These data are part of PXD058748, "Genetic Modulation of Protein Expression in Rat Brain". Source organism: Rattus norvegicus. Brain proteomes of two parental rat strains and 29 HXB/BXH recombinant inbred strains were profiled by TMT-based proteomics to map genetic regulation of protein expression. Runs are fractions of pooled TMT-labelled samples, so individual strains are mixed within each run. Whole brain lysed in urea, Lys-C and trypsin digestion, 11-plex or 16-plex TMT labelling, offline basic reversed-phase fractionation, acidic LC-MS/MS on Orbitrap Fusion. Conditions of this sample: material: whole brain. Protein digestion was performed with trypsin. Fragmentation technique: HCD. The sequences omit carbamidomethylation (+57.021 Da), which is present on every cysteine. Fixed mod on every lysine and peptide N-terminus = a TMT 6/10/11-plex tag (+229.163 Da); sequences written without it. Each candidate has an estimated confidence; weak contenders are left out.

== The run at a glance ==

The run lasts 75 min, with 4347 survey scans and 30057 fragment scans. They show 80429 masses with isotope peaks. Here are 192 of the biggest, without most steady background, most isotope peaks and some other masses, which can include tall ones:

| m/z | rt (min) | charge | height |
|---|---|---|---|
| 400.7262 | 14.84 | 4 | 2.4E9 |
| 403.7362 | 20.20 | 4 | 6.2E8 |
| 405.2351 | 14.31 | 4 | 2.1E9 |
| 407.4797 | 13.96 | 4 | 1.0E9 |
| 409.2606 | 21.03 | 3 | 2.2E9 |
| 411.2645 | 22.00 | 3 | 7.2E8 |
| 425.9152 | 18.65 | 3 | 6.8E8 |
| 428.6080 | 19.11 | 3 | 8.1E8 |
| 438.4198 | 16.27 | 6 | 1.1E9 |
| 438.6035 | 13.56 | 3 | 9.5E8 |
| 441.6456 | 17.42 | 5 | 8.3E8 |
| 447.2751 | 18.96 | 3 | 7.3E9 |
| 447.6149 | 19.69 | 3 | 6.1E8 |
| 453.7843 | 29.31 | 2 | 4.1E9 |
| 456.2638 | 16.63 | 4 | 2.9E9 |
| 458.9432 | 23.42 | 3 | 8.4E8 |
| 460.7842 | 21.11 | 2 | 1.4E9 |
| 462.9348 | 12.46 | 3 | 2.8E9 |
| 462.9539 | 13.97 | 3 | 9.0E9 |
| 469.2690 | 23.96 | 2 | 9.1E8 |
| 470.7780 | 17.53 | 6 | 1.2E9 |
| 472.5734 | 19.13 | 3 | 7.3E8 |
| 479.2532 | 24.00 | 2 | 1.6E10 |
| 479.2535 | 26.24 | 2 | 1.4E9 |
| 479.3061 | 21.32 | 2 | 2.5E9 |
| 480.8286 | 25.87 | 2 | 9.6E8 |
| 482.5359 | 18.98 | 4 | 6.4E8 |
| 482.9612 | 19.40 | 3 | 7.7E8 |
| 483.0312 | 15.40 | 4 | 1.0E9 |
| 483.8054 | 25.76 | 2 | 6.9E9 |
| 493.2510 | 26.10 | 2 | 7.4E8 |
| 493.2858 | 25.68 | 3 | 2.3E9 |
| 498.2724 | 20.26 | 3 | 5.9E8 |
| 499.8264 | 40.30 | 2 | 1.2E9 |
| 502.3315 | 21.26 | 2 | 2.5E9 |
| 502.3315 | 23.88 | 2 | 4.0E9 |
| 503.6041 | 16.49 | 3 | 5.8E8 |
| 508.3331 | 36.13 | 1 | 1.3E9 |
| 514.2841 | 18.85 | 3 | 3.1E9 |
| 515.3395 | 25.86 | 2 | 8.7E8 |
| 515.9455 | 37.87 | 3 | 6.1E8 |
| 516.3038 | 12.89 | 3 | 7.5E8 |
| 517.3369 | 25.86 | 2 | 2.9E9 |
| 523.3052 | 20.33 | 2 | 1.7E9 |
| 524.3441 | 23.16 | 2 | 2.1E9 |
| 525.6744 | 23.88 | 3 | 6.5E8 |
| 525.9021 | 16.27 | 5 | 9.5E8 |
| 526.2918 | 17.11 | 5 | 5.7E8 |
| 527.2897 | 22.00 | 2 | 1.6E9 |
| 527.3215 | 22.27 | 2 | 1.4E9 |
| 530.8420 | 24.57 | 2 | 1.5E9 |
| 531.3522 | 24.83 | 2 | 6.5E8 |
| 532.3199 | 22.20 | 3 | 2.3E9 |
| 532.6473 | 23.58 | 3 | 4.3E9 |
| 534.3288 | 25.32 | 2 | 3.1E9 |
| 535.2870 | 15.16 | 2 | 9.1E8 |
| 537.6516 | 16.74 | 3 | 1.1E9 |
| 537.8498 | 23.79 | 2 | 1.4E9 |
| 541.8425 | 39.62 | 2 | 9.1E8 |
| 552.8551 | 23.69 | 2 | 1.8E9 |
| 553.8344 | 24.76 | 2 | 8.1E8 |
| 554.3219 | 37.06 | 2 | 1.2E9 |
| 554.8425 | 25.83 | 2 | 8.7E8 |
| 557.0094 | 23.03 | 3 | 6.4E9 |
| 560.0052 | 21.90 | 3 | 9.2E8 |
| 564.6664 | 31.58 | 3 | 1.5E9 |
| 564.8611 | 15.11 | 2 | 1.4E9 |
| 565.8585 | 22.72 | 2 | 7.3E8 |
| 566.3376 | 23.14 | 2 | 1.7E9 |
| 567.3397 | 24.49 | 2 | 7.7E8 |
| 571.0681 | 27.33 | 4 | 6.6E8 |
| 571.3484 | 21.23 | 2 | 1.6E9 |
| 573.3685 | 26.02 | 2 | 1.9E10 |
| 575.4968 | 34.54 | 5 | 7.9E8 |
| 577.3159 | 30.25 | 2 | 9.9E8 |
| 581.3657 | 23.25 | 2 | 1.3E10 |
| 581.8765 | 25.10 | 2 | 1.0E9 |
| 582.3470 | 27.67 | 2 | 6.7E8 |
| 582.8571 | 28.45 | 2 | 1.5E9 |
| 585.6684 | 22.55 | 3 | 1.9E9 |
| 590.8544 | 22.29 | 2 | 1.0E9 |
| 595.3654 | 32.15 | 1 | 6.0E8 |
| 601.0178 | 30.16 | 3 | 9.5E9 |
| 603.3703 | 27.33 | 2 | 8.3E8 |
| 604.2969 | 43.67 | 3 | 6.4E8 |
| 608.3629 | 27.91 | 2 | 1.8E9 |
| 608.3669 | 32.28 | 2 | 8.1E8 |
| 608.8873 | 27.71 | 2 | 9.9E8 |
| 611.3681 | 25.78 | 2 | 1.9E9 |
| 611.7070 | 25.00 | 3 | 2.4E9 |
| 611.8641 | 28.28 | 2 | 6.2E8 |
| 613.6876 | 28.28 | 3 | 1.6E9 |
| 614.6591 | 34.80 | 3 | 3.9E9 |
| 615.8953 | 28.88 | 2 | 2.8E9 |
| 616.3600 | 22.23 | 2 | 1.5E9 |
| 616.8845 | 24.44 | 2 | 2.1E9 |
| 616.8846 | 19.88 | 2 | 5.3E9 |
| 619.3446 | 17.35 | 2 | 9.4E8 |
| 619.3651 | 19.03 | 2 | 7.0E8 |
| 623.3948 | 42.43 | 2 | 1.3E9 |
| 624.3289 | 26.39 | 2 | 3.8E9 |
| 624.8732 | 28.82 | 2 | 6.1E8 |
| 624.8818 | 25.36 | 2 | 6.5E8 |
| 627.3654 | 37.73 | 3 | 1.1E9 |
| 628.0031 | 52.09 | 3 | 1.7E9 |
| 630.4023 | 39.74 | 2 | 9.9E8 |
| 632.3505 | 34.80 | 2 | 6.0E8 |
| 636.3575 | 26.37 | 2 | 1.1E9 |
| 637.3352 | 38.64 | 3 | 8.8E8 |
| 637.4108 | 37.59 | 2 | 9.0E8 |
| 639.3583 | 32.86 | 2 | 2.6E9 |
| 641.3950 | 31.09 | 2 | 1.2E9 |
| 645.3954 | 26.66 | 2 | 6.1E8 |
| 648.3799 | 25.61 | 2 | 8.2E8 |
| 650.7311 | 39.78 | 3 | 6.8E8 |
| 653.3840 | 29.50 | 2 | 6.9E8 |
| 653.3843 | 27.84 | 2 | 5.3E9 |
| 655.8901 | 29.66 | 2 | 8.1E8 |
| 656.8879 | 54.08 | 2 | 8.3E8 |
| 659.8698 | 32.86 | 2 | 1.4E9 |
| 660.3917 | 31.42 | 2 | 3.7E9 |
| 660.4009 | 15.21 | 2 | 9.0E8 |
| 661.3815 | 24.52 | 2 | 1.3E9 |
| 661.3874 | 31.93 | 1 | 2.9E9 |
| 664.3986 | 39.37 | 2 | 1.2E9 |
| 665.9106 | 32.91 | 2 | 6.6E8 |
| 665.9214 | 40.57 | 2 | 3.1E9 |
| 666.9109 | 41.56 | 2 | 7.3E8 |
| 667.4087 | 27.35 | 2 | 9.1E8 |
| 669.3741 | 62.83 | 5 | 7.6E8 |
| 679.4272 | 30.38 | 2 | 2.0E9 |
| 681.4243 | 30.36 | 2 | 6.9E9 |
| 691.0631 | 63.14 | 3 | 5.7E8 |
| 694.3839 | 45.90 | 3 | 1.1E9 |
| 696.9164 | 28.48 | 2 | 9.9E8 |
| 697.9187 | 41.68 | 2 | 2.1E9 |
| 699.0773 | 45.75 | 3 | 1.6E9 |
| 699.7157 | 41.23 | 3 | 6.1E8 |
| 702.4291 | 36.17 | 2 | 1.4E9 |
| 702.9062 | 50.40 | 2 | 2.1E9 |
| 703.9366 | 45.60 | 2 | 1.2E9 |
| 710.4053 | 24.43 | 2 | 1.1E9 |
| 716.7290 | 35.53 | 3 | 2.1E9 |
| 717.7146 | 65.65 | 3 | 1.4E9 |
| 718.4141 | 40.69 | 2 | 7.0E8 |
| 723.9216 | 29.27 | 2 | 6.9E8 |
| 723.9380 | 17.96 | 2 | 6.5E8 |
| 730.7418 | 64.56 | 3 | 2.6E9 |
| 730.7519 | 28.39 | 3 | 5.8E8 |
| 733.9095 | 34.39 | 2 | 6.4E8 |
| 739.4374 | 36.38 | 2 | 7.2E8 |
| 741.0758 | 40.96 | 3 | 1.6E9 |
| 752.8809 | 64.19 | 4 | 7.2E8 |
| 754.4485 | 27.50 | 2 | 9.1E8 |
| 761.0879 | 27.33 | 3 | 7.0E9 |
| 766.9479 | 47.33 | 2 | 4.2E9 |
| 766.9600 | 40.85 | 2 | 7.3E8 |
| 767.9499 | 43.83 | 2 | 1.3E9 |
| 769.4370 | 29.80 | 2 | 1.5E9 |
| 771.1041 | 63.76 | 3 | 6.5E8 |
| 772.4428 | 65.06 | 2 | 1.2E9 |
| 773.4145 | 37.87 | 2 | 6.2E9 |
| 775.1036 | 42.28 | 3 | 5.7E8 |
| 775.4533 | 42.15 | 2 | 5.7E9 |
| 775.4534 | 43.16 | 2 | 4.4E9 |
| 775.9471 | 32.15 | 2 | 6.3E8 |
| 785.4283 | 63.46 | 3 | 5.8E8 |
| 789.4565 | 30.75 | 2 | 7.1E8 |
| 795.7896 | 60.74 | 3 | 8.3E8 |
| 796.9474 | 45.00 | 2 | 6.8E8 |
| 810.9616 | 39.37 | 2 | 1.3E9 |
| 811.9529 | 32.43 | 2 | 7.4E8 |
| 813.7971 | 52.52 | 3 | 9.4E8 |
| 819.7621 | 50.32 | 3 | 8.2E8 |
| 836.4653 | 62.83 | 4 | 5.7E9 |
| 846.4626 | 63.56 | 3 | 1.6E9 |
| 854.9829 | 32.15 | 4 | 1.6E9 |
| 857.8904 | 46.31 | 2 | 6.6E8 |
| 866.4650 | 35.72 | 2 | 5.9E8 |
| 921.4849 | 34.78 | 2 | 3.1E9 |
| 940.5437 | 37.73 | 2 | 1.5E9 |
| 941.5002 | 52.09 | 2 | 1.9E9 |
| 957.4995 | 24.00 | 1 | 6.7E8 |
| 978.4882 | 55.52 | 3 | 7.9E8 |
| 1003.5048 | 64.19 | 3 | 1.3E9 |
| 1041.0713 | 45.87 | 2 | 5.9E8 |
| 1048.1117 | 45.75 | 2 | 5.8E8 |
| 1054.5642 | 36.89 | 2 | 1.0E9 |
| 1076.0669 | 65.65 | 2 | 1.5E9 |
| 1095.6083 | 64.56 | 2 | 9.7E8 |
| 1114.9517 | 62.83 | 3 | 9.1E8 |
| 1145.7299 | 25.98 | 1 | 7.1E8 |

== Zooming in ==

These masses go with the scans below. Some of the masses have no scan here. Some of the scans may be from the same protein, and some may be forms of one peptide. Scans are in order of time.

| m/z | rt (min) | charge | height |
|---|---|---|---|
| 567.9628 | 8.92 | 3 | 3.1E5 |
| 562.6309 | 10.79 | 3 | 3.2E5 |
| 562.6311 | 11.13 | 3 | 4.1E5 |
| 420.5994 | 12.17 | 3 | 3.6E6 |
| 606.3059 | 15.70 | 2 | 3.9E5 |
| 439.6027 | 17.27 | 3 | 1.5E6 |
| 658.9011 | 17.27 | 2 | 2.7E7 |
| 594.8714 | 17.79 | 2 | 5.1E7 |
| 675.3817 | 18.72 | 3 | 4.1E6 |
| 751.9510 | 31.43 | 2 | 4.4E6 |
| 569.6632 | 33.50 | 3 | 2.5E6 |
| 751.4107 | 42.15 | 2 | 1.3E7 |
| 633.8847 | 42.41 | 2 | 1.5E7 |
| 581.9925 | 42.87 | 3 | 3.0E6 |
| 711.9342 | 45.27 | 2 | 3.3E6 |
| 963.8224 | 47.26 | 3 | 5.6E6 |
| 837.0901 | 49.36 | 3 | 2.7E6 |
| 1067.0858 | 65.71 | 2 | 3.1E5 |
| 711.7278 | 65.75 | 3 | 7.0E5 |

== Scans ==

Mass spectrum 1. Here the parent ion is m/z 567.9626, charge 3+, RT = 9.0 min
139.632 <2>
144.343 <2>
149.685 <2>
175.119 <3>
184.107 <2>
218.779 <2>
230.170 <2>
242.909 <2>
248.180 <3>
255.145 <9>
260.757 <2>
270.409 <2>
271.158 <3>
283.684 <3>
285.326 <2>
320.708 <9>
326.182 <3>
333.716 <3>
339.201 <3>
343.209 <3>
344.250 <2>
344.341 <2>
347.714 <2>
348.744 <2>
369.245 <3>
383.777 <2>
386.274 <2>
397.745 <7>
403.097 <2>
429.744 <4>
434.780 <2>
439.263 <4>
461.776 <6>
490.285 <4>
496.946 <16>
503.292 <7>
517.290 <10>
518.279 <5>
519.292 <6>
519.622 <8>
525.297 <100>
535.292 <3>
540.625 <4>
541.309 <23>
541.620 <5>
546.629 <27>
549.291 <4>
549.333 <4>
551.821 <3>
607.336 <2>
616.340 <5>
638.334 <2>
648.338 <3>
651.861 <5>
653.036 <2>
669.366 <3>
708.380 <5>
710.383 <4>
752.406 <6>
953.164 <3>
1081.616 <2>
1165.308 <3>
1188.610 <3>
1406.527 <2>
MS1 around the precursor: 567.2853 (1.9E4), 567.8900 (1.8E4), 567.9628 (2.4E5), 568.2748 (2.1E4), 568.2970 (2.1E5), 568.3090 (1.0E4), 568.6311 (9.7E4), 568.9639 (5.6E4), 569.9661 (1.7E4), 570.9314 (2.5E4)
Peak annotations:
| m/z | ion |
|---|---|
| 175.119 | y1 |
| 343.209 | y3 |
| 541.309 | y5 |
| 271.158 | y5++ |
| 669.366 | y6 |
| 386.274 | b1 |
| 255.145 | y2-NH3 |
| 326.182 | y3-NH3 |
| 752.406 | y7-CH4SO |
| 546.629 | p-CH4SO+++ |
| 230.170 | whole tag |
Putative peptide: RPM[+15.9949]QQM[+15.9949]QPTAPR
Estimated confidence: highly likely, 90%
From: RNA-binding protein 33 (Rbm33, D3ZTA8)

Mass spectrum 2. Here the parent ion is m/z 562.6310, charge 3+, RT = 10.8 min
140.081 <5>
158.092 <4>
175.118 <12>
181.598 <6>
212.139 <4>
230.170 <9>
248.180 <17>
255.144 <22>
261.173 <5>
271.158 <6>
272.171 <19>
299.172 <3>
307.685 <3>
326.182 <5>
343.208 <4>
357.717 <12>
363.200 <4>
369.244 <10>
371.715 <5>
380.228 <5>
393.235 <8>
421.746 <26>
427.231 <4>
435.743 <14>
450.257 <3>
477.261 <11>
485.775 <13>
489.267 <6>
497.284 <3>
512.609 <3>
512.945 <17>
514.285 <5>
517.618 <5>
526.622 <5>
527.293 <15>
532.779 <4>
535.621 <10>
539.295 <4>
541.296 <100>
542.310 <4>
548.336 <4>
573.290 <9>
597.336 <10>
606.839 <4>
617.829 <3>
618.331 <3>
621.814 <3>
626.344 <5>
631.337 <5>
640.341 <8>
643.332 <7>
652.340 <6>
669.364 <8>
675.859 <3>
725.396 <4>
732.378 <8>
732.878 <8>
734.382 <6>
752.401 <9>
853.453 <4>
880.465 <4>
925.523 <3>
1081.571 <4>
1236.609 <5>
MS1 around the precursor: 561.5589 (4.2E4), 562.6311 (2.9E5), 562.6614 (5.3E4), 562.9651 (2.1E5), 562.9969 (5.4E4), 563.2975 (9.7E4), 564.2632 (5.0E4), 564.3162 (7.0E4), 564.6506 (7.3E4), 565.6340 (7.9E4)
Compared with scan 1, this peptide measures about 15.99 Da lighter. Recurring here: that scan's y1, y3, y5++ and y6.
Peak annotations:
| m/z | ion |
|---|---|
| 175.118 | y1 |
| 272.171 | y2 |
| 343.208 | y3 |
| 271.158 | y5++ |
| 669.364 | y6 |
| 307.685 | b3++ |
| 371.715 | b4++ |
| 435.743 | b5++ |
| 573.290 | b7++ |
| 621.814 | b8++ |
| 158.092 | y1-NH3 |
| 255.144 | y2-NH3 |
| 326.182 | y3-NH3 |
| 427.231 | y4-NH3 |
| 652.340 | y6-NH3 |
| 752.401 | y7-CH4SO |
| 880.465 | y8-CH4SO |
| 1236.609 | y11-CH4SO |
| 597.336 | b3-NH3 |
| 299.172 | b3-NH3++ |
| 725.396 | b4-NH3 |
| 363.200 | b4-NH3++ |
| 853.453 | b5-NH3 |
| 1081.571 | b7-CH4SO |
| 541.296 | p-CH4SO+++ |
| 230.170 | whole tag |
Putative peptide: RPMQQM[+15.9949]QPTAPR
Estimated confidence: almost certain, 99%
From: RNA-binding protein 33 (Rbm33, D3ZTA8)

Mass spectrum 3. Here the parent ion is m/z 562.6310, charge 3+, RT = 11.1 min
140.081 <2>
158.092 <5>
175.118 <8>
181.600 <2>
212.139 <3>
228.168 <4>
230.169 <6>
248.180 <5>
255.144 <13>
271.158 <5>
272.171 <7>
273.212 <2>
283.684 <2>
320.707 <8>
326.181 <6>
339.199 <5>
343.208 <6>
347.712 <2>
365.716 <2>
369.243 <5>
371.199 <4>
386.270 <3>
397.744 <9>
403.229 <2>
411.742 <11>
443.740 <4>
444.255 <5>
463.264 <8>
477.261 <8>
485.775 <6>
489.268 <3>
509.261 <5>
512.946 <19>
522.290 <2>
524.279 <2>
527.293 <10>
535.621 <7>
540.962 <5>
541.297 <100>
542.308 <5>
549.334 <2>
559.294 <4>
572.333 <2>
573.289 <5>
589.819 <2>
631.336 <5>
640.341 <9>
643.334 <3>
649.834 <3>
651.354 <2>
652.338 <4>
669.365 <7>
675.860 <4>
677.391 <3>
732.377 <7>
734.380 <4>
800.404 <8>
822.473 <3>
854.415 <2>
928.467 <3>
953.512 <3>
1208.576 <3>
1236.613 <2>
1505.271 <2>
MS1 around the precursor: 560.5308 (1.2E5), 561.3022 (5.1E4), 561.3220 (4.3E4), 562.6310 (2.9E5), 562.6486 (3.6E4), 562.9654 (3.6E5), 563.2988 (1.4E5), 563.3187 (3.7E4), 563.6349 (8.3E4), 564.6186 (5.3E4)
Same precursor as scan 2 and at about the same time. A modification may sit on another residue here, which would move the fragments between the two sites. Shared peaks include that scan's b7++, y1, y2, y3, y5++ and y6.
Peak annotations:
| m/z | ion |
|---|---|
| 175.118 | y1 |
| 272.171 | y2 |
| 343.208 | y3 |
| 444.255 | y4 |
| 271.158 | y5++ |
| 669.365 | y6 |
| 800.404 | y7 |
| 928.467 | y8 |
| 386.270 | b1 |
| 443.740 | b5++ |
| 509.261 | b6++ |
| 573.289 | b7++ |
| 158.092 | y1-NH3 |
| 255.144 | y2-NH3 |
| 326.181 | y3-NH3 |
| 524.279 | y5-NH3 |
| 651.354 | y6-H2O |
| 652.338 | y6-NH3 |
| 1236.613 | y11-CH4SO |
| 371.199 | b4-NH3++ |
| 822.473 | b5-CH4SO |
| 953.512 | b6-CH4SO |
| 541.297 | p-CH4SO+++ |
| 230.169 | whole tag |
Putative peptide: RPM[+15.9949]QQMQPTAPR
Estimated confidence: almost certain, 99%
From: RNA-binding protein 33 (Rbm33, D3ZTA8)

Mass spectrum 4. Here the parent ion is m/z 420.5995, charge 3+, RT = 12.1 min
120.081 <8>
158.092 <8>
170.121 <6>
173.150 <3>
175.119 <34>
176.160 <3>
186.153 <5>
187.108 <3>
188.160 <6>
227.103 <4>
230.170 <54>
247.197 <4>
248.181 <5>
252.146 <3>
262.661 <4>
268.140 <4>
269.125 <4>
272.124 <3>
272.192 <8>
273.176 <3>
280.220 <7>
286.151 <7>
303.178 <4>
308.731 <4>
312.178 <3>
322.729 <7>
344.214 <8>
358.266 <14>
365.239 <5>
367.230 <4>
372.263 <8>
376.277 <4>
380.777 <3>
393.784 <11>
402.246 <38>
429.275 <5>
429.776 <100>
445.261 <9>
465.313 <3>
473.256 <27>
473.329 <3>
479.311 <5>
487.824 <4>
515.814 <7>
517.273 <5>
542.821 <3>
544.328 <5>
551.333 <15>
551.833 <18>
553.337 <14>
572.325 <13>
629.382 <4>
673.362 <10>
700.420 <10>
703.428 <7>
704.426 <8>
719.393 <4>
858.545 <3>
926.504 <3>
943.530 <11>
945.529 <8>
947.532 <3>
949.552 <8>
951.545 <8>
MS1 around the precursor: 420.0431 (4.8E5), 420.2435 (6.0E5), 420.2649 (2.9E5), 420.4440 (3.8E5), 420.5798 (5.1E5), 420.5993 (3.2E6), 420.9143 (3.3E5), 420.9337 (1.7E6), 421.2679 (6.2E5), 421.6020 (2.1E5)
Peak annotations:
| m/z | ion |
|---|---|
| 175.119 | y1 |
| 303.178 | y2 |
| 402.246 | y3 |
| 517.273 | y4 |
| 673.362 | y6 |
| 322.729 | b2++ |
| 372.263 | b3++ |
| 858.545 | b4 |
| 429.776 | b4++ |
| 479.311 | b5++ |
| 158.092 | y1-NH3 |
| 286.151 | y2-NH3 |
| 272.124 | internal GVD |
| 230.170 | whole tag |
Putative peptide: KGVDVQR
Estimated confidence: almost certain, 99%
From: NBAS subunit of NRZ tethering complex (Nbas, F1M0U5)

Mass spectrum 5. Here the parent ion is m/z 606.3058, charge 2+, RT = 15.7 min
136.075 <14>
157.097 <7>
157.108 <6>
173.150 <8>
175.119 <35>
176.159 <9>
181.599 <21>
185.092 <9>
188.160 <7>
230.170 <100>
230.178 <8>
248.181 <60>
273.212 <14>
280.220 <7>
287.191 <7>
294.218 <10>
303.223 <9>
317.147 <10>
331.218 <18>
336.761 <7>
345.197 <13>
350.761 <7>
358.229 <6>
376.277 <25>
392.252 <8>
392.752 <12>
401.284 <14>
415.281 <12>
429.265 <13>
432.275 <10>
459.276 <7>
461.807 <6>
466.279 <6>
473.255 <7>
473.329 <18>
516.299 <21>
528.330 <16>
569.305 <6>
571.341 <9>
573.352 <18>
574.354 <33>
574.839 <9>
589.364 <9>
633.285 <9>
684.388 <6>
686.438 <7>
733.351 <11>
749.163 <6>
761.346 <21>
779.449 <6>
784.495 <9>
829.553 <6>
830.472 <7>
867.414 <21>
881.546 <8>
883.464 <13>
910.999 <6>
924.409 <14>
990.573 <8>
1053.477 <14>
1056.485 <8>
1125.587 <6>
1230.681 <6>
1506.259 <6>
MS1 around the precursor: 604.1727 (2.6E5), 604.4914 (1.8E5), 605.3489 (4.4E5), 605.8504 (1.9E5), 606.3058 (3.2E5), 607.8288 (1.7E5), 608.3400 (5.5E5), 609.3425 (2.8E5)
Peak annotations:
| m/z | ion |
|---|---|
| 175.119 | y1 |
| 867.414 | y6 |
| 345.197 | b1 |
| 473.255 | b2 |
| 633.285 | b3 |
| 761.346 | b4 |
| 924.409 | b5 |
| 157.108 | y1-H2O |
| 733.351 | a4 |
| 136.075 | Imm-Y |
| 230.170 | whole tag |
Putative peptide: DQCQYIR
Estimated confidence: highly likely, 95%
From: Inositol polyphosphate 5-phosphatase OCRL (Ocrl, D3ZGS3)

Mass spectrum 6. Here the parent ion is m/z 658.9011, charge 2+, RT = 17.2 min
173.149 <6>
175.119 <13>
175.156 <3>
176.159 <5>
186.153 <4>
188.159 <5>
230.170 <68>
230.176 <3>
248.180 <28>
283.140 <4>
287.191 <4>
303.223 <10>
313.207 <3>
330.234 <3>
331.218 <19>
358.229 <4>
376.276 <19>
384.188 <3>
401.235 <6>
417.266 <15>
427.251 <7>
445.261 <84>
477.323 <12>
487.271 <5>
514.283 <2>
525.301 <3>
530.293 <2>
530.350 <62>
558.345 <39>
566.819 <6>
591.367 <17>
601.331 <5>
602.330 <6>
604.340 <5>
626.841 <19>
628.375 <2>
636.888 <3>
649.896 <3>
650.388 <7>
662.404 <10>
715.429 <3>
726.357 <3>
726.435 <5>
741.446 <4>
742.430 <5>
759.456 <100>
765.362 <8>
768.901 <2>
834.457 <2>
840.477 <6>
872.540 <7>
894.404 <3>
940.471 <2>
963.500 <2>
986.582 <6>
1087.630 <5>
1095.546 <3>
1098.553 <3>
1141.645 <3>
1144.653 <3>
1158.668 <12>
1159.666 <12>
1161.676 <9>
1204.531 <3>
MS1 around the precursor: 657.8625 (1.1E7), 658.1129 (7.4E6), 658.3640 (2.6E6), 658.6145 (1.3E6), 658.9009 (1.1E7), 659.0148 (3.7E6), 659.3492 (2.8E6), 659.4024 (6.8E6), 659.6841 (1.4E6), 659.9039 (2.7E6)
Peak annotations:
| m/z | ion |
|---|---|
| 376.276 | y1 |
| 477.323 | y2 |
| 591.367 | y3 |
| 662.404 | y4 |
| 759.456 | y5 |
| 872.540 | y6 |
| 986.582 | y7 |
| 331.218 | b1 |
| 445.261 | b2 |
| 558.345 | b3 |
| 726.435 | b5 |
| 840.477 | b6 |
| 741.446 | y5-H2O |
| 742.430 | y5-NH3 |
| 427.251 | b2-H2O |
| 303.223 | a1 |
| 417.266 | a2 |
| 530.350 | a3 |
| 649.896 | p-H2O++ |
| 650.388 | p-NH3++ |
| 283.140 | internal PAN |
| 384.188 | internal PANT |
| 230.170 | whole tag |
Putative peptide: TNIPANTK
Estimated confidence: almost certain, 99%
From: Neogenin (Neo1, P97603)

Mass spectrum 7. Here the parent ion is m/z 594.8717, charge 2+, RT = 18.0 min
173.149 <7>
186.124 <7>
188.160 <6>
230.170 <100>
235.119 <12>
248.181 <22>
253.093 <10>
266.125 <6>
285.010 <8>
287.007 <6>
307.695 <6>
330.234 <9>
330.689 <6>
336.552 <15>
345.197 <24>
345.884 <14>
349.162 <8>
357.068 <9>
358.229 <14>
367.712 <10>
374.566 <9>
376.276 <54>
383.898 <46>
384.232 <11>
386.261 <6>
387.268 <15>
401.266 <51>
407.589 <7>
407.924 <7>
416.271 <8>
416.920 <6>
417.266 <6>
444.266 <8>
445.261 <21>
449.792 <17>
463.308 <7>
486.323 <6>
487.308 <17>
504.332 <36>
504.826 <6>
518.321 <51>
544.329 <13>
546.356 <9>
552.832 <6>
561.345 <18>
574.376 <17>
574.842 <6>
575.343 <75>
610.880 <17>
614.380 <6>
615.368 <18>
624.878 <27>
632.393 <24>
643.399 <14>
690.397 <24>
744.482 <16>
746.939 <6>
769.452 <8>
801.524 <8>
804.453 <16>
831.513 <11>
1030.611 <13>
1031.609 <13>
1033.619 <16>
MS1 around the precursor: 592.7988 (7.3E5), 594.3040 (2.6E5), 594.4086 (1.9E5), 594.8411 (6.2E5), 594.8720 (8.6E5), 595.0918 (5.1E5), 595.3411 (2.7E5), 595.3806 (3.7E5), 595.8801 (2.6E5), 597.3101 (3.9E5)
Peak annotations:
| m/z | ion |
|---|---|
| 376.276 | y1 |
| 463.308 | y2 |
| 744.482 | y5 |
| 831.513 | y6 |
| 358.229 | b1 |
| 445.261 | b2 |
| 330.234 | a1 |
| 417.266 | a2 |
| 230.170 | whole tag |
Putative peptide: QSPALSK
Estimated confidence: highly likely, 85%
From: FERM, ARHGEF and pleckstrin domain-containing protein 1 (Farp1, F1LYQ8)

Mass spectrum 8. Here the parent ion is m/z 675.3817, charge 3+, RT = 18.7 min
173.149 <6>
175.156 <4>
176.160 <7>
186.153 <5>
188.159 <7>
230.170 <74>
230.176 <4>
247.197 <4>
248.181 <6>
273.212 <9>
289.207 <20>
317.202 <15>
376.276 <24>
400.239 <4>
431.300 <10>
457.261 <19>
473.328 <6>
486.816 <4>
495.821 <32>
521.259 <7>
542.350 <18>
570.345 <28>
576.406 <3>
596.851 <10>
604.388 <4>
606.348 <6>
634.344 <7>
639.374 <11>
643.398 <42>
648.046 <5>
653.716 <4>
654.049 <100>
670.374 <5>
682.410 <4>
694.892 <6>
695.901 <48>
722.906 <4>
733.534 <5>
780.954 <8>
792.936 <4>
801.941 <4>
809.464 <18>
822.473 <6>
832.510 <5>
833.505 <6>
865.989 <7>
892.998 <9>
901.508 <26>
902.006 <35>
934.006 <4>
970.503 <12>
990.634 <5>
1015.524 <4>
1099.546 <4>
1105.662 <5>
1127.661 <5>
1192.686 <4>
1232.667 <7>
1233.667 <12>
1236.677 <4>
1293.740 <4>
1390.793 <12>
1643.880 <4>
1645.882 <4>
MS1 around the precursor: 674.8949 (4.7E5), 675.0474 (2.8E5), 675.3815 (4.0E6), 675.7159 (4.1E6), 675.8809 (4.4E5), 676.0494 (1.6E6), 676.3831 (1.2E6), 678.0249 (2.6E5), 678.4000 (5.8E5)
Peak annotations:
| m/z | ion |
|---|---|
| 376.276 | y1 |
| 733.534 | y2 |
| 431.300 | y3++ |
| 990.634 | y4 |
| 495.821 | y4++ |
| 1105.662 | y5 |
| 1192.686 | y6 |
| 596.851 | y6++ |
| 1293.740 | y7 |
| 1390.793 | y8 |
| 695.901 | y8++ |
| 780.954 | y10++ |
| 317.202 | b1 |
| 521.259 | b3 |
| 634.344 | b4 |
| 486.816 | y4-H2O++ |
| 400.239 | b2-CH4SO |
| 457.261 | b3-CH4SO |
| 570.345 | b4-CH4SO |
| 970.503 | b8-CH4SO |
| 1099.546 | b9-CH4SO |
| 289.207 | a1 |
| 606.348 | a4 |
| 654.049 | p-CH4SO+++ |
| 230.170 | whole tag |
Putative peptide: SM[+15.9949]GLPTSDEQKK
Estimated confidence: almost certain, 99%
From: Nuclear migration protein nudC (Nudc, Q63525)

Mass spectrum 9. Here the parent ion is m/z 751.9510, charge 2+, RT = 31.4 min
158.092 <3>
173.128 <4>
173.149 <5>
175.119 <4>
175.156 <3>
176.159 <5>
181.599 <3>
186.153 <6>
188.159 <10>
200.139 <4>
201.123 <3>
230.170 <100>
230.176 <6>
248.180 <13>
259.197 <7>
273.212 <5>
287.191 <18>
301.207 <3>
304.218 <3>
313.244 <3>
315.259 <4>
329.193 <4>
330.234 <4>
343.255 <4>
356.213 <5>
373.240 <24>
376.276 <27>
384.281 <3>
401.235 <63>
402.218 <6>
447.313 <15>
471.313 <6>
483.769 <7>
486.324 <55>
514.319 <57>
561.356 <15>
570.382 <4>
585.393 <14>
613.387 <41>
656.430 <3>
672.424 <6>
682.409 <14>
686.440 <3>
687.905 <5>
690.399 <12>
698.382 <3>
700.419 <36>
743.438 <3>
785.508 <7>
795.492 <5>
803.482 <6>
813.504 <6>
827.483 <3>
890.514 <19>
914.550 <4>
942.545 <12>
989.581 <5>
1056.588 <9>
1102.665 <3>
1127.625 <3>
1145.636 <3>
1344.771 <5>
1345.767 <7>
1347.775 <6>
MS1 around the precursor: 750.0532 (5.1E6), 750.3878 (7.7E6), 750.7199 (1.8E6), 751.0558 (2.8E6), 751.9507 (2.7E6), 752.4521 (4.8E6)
Peak annotations:
| m/z | ion |
|---|---|
| 376.276 | y1 |
| 447.313 | y2 |
| 561.356 | y3 |
| 690.399 | y4 |
| 803.482 | y5 |
| 890.514 | y6 |
| 989.581 | y7 |
| 1102.665 | y8 |
| 287.191 | b1 |
| 401.235 | b2 |
| 514.319 | b3 |
| 613.387 | b4 |
| 700.419 | b5 |
| 813.504 | b6 |
| 942.545 | b7 |
| 1056.588 | b8 |
| 1127.625 | b9 |
| 682.409 | b5-H2O |
| 795.492 | b6-H2O |
| 259.197 | a1 |
| 373.240 | a2 |
| 486.324 | a3 |
| 585.393 | a4 |
| 672.424 | a5 |
| 785.508 | a6 |
| 914.550 | a7 |
| 743.438 | p-NH3++ |
| 173.128 | internal SI-CO |
| 201.123 | internal SI |
| 230.170 | whole tag |
Putative peptide: GNLVSIENAK
Estimated confidence: almost certain, 99%
From: Macrophage mannose receptor 1 (Mrc1, D3ZD31)

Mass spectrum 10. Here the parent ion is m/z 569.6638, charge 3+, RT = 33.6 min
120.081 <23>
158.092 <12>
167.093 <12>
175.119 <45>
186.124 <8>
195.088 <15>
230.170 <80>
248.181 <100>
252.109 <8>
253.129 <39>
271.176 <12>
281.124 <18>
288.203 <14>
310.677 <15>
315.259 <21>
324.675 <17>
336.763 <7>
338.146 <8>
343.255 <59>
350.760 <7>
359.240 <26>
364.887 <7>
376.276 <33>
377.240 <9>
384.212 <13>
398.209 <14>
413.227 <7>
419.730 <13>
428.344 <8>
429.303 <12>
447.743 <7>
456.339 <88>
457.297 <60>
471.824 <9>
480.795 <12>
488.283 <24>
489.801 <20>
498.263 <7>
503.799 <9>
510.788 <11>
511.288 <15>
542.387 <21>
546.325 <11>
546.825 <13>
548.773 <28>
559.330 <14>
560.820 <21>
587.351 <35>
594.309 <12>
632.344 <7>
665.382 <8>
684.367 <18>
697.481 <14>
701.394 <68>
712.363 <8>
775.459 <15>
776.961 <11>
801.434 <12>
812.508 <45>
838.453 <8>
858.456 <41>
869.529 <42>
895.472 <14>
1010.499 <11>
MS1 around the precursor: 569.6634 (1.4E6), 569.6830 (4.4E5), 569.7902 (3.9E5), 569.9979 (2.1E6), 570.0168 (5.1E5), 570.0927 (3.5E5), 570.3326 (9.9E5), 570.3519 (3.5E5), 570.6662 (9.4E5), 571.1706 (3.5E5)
Peak annotations:
| m/z | ion |
|---|---|
| 175.119 | y1 |
| 288.203 | y2 |
| 359.240 | y3 |
| 488.283 | y4 |
| 587.351 | y5 |
| 701.394 | y6 |
| 838.453 | y7 |
| 419.730 | y7++ |
| 895.472 | y8 |
| 1010.499 | y9 |
| 343.255 | b1 |
| 456.339 | b2 |
| 697.481 | b4 |
| 812.508 | b5 |
| 869.529 | b6 |
| 503.799 | b7++ |
| 560.820 | b8++ |
| 158.092 | y1-NH3 |
| 271.176 | y2-NH3 |
| 684.367 | y6-NH3 |
| 315.259 | a1 |
| 428.344 | a2 |
| 167.093 | internal GH-CO |
| 195.088 | internal GH |
| 252.109 | internal HN |
| 230.170 | whole tag |
Putative peptide: LLLQDGHNVEALR
Estimated confidence: almost certain, 99%
From: Tetratricopeptide repeat domain 21B (Ttc21b, A0A8I6GBB8)

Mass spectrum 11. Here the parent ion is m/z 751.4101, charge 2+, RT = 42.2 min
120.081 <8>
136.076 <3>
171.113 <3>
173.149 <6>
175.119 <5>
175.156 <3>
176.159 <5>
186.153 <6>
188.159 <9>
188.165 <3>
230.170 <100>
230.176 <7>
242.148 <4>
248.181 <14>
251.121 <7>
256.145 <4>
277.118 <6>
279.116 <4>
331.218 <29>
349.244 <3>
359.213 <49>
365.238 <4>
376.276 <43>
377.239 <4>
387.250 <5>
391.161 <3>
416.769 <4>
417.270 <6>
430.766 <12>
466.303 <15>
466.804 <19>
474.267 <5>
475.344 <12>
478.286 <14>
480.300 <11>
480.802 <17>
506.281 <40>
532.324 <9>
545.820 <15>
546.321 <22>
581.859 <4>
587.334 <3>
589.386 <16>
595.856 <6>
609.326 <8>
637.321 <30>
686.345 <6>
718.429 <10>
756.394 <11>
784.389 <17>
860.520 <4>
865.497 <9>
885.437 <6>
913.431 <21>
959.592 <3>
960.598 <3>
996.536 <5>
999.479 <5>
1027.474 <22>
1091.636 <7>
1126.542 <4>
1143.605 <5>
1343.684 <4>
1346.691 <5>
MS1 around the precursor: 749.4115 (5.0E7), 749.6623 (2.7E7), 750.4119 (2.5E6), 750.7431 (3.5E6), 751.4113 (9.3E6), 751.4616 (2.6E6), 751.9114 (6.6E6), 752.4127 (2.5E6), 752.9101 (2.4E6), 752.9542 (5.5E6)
Peak annotations:
| m/z | ion |
|---|---|
| 376.276 | y1 |
| 475.344 | y2 |
| 589.386 | y3 |
| 718.429 | y4 |
| 865.497 | y5 |
| 996.536 | y6 |
| 1143.605 | y7 |
| 359.213 | b1 |
| 506.281 | b2 |
| 637.321 | b3 |
| 784.389 | b4 |
| 913.431 | b5 |
| 1027.474 | b6 |
| 1126.542 | b7 |
| 331.218 | a1 |
| 478.286 | a2 |
| 609.326 | a3 |
| 756.394 | a4 |
| 885.437 | a5 |
| 999.479 | a6 |
| 251.121 | internal FM-CO |
| 277.118 | internal FE |
| 279.116 | internal FM |
| 391.161 | internal FEN |
| 120.081 | Imm-F |
| 230.170 | whole tag |
Putative peptide: EFMFENVK
Estimated confidence: almost certain, 99%
From: Inositol polyphosphate 5-phosphatase OCRL (Ocrl, D3ZGS3)

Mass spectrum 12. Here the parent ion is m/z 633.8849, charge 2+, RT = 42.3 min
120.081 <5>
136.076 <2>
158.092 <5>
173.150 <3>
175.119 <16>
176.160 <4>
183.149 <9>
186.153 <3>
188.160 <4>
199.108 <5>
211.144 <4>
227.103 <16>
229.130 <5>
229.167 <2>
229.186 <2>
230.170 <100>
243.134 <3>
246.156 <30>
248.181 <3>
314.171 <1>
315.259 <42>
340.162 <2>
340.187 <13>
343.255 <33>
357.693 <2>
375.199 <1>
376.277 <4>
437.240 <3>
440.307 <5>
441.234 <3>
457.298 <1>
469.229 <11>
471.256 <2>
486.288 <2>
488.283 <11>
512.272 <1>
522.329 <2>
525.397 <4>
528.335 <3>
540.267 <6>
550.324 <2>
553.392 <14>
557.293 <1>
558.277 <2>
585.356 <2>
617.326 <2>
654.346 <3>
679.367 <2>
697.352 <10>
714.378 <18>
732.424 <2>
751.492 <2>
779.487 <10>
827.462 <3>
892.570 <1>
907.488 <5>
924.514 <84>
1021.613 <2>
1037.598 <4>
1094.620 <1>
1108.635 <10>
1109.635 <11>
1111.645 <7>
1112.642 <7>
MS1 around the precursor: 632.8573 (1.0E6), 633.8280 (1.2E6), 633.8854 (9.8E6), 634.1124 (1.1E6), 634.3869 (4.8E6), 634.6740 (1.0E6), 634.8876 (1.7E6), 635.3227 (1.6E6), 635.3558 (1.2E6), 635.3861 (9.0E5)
Peak annotations:
| m/z | ion |
|---|---|
| 175.119 | y1 |
| 246.156 | y2 |
| 375.199 | y3 |
| 488.283 | y4 |
| 617.326 | y5 |
| 714.378 | y6 |
| 357.693 | y6++ |
| 827.462 | y7 |
| 924.514 | y8 |
| 343.255 | b1 |
| 440.307 | b2 |
| 553.392 | b3 |
| 779.487 | b5 |
| 892.570 | b6 |
| 1021.613 | b7 |
| 158.092 | y1-NH3 |
| 229.130 | y2-NH3 |
| 471.256 | y4-NH3 |
| 697.352 | y6-NH3 |
| 907.488 | y8-NH3 |
| 315.259 | a1 |
| 525.397 | a3 |
| 751.492 | a5 |
| 183.149 | internal PI-CO |
| 199.108 | internal PE-CO |
| 211.144 | internal PI |
| 227.103 | internal PE |
| 243.134 | internal EL |
| 314.171 | internal LEA |
| 340.187 | internal IPE |
| 437.240 | internal PIPE |
| 469.229 | internal PELE |
| 540.267 | internal PELEA |
| 550.324 | internal PIPEL |
| 679.367 | internal PIPELE |
| 230.170 | whole tag |
Putative peptide: IPIPELEAR
Estimated confidence: almost certain, 99%
From: Mitochondrial-processing peptidase subunit beta (Pmpcb, Q03346)

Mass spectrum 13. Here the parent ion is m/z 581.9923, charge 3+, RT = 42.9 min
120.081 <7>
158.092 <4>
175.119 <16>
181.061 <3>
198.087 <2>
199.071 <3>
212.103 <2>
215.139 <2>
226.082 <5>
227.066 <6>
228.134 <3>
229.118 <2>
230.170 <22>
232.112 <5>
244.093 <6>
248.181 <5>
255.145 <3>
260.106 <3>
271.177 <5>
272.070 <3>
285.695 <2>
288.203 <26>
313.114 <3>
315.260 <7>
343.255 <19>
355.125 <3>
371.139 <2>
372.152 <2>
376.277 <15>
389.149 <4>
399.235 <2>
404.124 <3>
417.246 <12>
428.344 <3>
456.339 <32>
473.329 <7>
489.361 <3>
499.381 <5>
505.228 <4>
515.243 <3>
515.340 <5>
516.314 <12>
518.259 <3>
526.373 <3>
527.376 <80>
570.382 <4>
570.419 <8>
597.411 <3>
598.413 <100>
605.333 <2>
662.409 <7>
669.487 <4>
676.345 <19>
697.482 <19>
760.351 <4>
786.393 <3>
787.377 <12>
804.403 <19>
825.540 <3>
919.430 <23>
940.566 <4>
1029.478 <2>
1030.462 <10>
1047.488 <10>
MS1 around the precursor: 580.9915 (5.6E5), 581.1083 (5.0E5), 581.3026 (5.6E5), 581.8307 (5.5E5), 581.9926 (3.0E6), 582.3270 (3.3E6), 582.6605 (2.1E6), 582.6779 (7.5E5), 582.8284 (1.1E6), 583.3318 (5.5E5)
Peak annotations:
| m/z | ion |
|---|---|
| 175.119 | y1 |
| 288.203 | y2 |
| 417.246 | y3 |
| 516.314 | y4 |
| 676.345 | y5 |
| 804.403 | y6 |
| 919.430 | y7 |
| 1047.488 | y8 |
| 343.255 | b1 |
| 456.339 | b2 |
| 527.376 | b3 |
| 598.413 | b4 |
| 697.482 | b5 |
| 825.540 | b6 |
| 940.566 | b7 |
| 158.092 | y1-NH3 |
| 271.177 | y2-NH3 |
| 399.235 | y3-H2O |
| 786.393 | y6-H2O |
| 787.377 | y6-NH3 |
| 1029.478 | y8-H2O |
| 1030.462 | y8-NH3 |
| 515.243 | y8-H2O++ |
| 315.260 | a1 |
| 428.344 | a2 |
| 499.381 | a3 |
| 570.419 | a4 |
| 669.487 | a5 |
| 228.134 | internal VQ |
| 229.118 | internal VE |
| 232.112 | internal CV-CO |
| 244.093 | internal QD |
| 260.106 | internal CV |
| 371.139 | internal CVE-H2O |
| 372.152 | internal QDQ |
| 389.149 | internal CVE |
| 404.124 | internal DQC |
| 230.170 | whole tag |
Putative peptide: LLAAVQDQCVEIR
Estimated confidence: almost certain, 99%
From: NBAS subunit of NRZ tethering complex (Nbas, F1M0U5)

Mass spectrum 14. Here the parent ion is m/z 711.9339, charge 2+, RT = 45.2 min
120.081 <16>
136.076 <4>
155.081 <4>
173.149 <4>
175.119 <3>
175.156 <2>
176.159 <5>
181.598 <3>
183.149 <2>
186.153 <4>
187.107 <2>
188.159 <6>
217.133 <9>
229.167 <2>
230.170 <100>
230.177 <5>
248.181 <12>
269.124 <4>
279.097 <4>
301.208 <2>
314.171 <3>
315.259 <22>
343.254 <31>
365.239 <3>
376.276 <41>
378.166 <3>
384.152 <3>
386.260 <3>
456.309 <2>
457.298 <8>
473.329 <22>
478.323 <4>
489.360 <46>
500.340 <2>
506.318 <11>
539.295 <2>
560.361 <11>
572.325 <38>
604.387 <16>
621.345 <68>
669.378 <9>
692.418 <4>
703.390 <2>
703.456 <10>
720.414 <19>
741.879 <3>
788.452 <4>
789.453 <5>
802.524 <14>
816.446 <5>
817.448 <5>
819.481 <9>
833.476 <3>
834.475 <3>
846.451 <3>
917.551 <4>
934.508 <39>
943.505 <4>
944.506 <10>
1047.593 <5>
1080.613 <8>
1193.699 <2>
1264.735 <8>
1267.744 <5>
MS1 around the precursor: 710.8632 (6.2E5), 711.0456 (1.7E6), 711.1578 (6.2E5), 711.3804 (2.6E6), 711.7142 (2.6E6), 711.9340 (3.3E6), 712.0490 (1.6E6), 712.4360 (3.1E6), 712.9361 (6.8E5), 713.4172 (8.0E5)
Peak annotations:
| m/z | ion |
|---|---|
| 376.276 | y1 |
| 489.360 | y2 |
| 604.387 | y3 |
| 703.456 | y4 |
| 802.524 | y5 |
| 917.551 | y6 |
| 1080.613 | y7 |
| 343.254 | b1 |
| 506.318 | b2 |
| 621.345 | b3 |
| 720.414 | b4 |
| 819.481 | b5 |
| 934.508 | b6 |
| 1047.593 | b7 |
| 315.259 | a1 |
| 478.323 | a2 |
| 692.418 | a4 |
| 279.097 | internal YD |
| 314.171 | internal DVV |
| 378.166 | internal YDV |
| 136.076 | Imm-Y |
| 230.170 | whole tag |
Putative peptide: LYDVVDIK
Estimated confidence: almost certain, 99%
From: Ganglioside-induced differentiation-associated-protein 2 (Gdap2, Q66H63)

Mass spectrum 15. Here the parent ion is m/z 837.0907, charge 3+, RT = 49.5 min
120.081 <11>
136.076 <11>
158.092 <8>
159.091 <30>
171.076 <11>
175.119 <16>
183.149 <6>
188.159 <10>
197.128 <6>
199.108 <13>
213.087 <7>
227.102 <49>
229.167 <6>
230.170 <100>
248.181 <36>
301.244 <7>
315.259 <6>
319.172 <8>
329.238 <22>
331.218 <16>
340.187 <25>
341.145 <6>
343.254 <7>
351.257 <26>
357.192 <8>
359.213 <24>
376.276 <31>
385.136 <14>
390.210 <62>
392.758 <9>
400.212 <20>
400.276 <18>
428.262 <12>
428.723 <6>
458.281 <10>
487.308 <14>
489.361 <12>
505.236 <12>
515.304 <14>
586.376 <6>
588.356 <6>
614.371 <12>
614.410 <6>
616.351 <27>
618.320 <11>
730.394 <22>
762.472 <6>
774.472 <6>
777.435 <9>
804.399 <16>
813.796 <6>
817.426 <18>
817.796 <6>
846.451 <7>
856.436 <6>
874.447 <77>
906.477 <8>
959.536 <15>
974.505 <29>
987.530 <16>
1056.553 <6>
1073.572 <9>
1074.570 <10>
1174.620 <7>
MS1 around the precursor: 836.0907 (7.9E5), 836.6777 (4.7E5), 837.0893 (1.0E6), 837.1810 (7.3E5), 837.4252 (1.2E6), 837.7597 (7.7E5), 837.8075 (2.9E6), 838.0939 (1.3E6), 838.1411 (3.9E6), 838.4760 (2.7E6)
Peak annotations:
| m/z | ion |
|---|---|
| 175.119 | y1 |
| 319.172 | y3 |
| 390.210 | y4 |
| 505.236 | y5 |
| 618.320 | y6 |
| 804.399 | y7 |
| 974.505 | y9 |
| 1073.572 | y10 |
| 1174.620 | y11 |
| 329.238 | b1 |
| 400.276 | b2 |
| 487.308 | b3 |
| 616.351 | b4 |
| 730.394 | b5 |
| 817.426 | b6 |
| 874.447 | b7 |
| 987.530 | b8 |
| 1074.570 | b9 |
| 158.092 | y1-NH3 |
| 856.436 | b7-H2O |
| 1056.553 | b9-H2O |
| 301.244 | a1 |
| 588.356 | a4 |
| 846.451 | a7 |
| 959.536 | a8 |
| 357.192 | internal GLW |
| 159.091 | Imm-W |
| 230.170 | whole tag |
Putative peptide: VASENSGISTCTVGLWIDAGSR
Estimated confidence: almost certain, 99%
From: Mitochondrial-processing peptidase subunit beta (Pmpcb, Q03346)

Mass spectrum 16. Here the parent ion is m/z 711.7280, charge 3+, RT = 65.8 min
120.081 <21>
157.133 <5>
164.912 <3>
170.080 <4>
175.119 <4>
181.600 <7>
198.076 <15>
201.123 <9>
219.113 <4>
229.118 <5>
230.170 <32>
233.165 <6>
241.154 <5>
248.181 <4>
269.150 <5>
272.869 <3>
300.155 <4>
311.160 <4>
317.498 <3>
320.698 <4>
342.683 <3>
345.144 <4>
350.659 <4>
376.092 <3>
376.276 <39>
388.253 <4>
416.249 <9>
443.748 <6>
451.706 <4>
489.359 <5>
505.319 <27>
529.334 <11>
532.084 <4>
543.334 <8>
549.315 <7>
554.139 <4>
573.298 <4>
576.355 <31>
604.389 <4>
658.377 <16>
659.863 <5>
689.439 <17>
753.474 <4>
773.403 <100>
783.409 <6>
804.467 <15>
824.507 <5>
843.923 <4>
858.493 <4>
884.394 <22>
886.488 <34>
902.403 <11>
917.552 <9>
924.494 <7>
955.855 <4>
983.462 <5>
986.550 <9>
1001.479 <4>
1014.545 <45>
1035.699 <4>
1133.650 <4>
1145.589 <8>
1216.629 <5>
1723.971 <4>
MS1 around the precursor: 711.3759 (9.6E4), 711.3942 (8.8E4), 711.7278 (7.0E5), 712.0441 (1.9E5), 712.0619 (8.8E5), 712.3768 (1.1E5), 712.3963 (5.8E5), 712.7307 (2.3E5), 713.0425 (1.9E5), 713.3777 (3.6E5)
Peak annotations:
| m/z | ion |
|---|---|
| 376.276 | y1 |
| 505.319 | y2 |
| 576.355 | y3 |
| 689.439 | y4 |
| 804.467 | y5 |
| 917.552 | y6 |
| 416.249 | b1 |
| 529.334 | b2 |
| 658.377 | b3 |
| 773.403 | b4 |
| 886.488 | b5 |
| 1014.545 | b6 |
| 1145.589 | b7 |
| 1216.629 | b8 |
| 388.253 | a1 |
| 858.493 | a5 |
| 986.550 | a6 |
| 201.123 | internal DI-CO |
| 229.118 | internal DI |
| 300.155 | internal AID |
| 230.170 | whole tag |
Putative peptide: WLEDIQMAIDLAEK
Estimated confidence: almost certain, 99%
From: FERM, ARHGEF and pleckstrin domain-containing protein 1 (Farp1, F1LYQ8)

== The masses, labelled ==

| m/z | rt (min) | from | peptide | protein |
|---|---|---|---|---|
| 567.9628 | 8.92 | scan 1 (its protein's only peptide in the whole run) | RPM[+15.9949]QQM[+15.9949]QPTAPR | Rbm33 (rests on one peptide) |
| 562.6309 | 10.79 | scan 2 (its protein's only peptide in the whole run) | RPMQQM[+15.9949]QPTAPR | Rbm33 (rests on one peptide) |
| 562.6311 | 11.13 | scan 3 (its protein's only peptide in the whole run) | RPM[+15.9949]QQMQPTAPR | Rbm33 (rests on one peptide) |
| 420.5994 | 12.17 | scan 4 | KGVDVQR | Nbas |
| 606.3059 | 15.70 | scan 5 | DQCQYIR | Ocrl |
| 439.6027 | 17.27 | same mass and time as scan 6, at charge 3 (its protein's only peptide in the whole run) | TNIPANTK | Neo1 (rests on one peptide) |
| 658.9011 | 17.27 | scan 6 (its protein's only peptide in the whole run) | TNIPANTK | Neo1 (rests on one peptide) |
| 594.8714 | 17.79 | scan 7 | QSPALSK | Farp1 |
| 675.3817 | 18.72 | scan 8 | SM[+15.9949]GLPTSDEQKK | Nudc |
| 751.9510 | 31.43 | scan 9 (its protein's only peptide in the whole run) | GNLVSIENAK | Mrc1 (rests on one peptide) |
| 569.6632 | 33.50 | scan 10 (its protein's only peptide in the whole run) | LLLQDGHNVEALR | Ttc21b (rests on one peptide) |
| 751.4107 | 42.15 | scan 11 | EFMFENVK | Ocrl |
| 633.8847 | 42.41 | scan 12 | IPIPELEAR | Pmpcb |
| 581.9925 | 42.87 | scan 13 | LLAAVQDQCVEIR | Nbas |
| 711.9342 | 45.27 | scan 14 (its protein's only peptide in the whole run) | LYDVVDIK | Gdap2 (rests on one peptide) |
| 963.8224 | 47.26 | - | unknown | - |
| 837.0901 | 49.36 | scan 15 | VASENSGISTCTVGLWIDAGSR | Pmpcb |
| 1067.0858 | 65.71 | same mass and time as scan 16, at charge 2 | WLEDIQMAIDLAEK | Farp1 |
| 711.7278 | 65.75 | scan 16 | WLEDIQMAIDLAEK | Farp1 |

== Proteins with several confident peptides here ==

- Scans 4 and 13: 2 peptides of NBAS subunit of NRZ tethering complex (Nbas, F1M0U5). These scans cover residues 134-146 and 1675-1681 of its 2393 residues.
- Scans 5 and 11: 2 peptides of Inositol polyphosphate 5-phosphatase OCRL (Ocrl, D3ZGS3). These scans cover residues 332-338 and 572-579 of its 902 residues.
- Scans 7 and 16: 2 peptides of FERM, ARHGEF and pleckstrin domain-containing protein 1 (Farp1, F1LYQ8). These scans cover residues 426-432 and 851-864 of its 1049 residues.
- Scans 12 and 15: 2 peptides of Mitochondrial-processing peptidase subunit beta (Pmpcb, Q03346). These scans cover residues 69-90 and 433-441 of its 489 residues.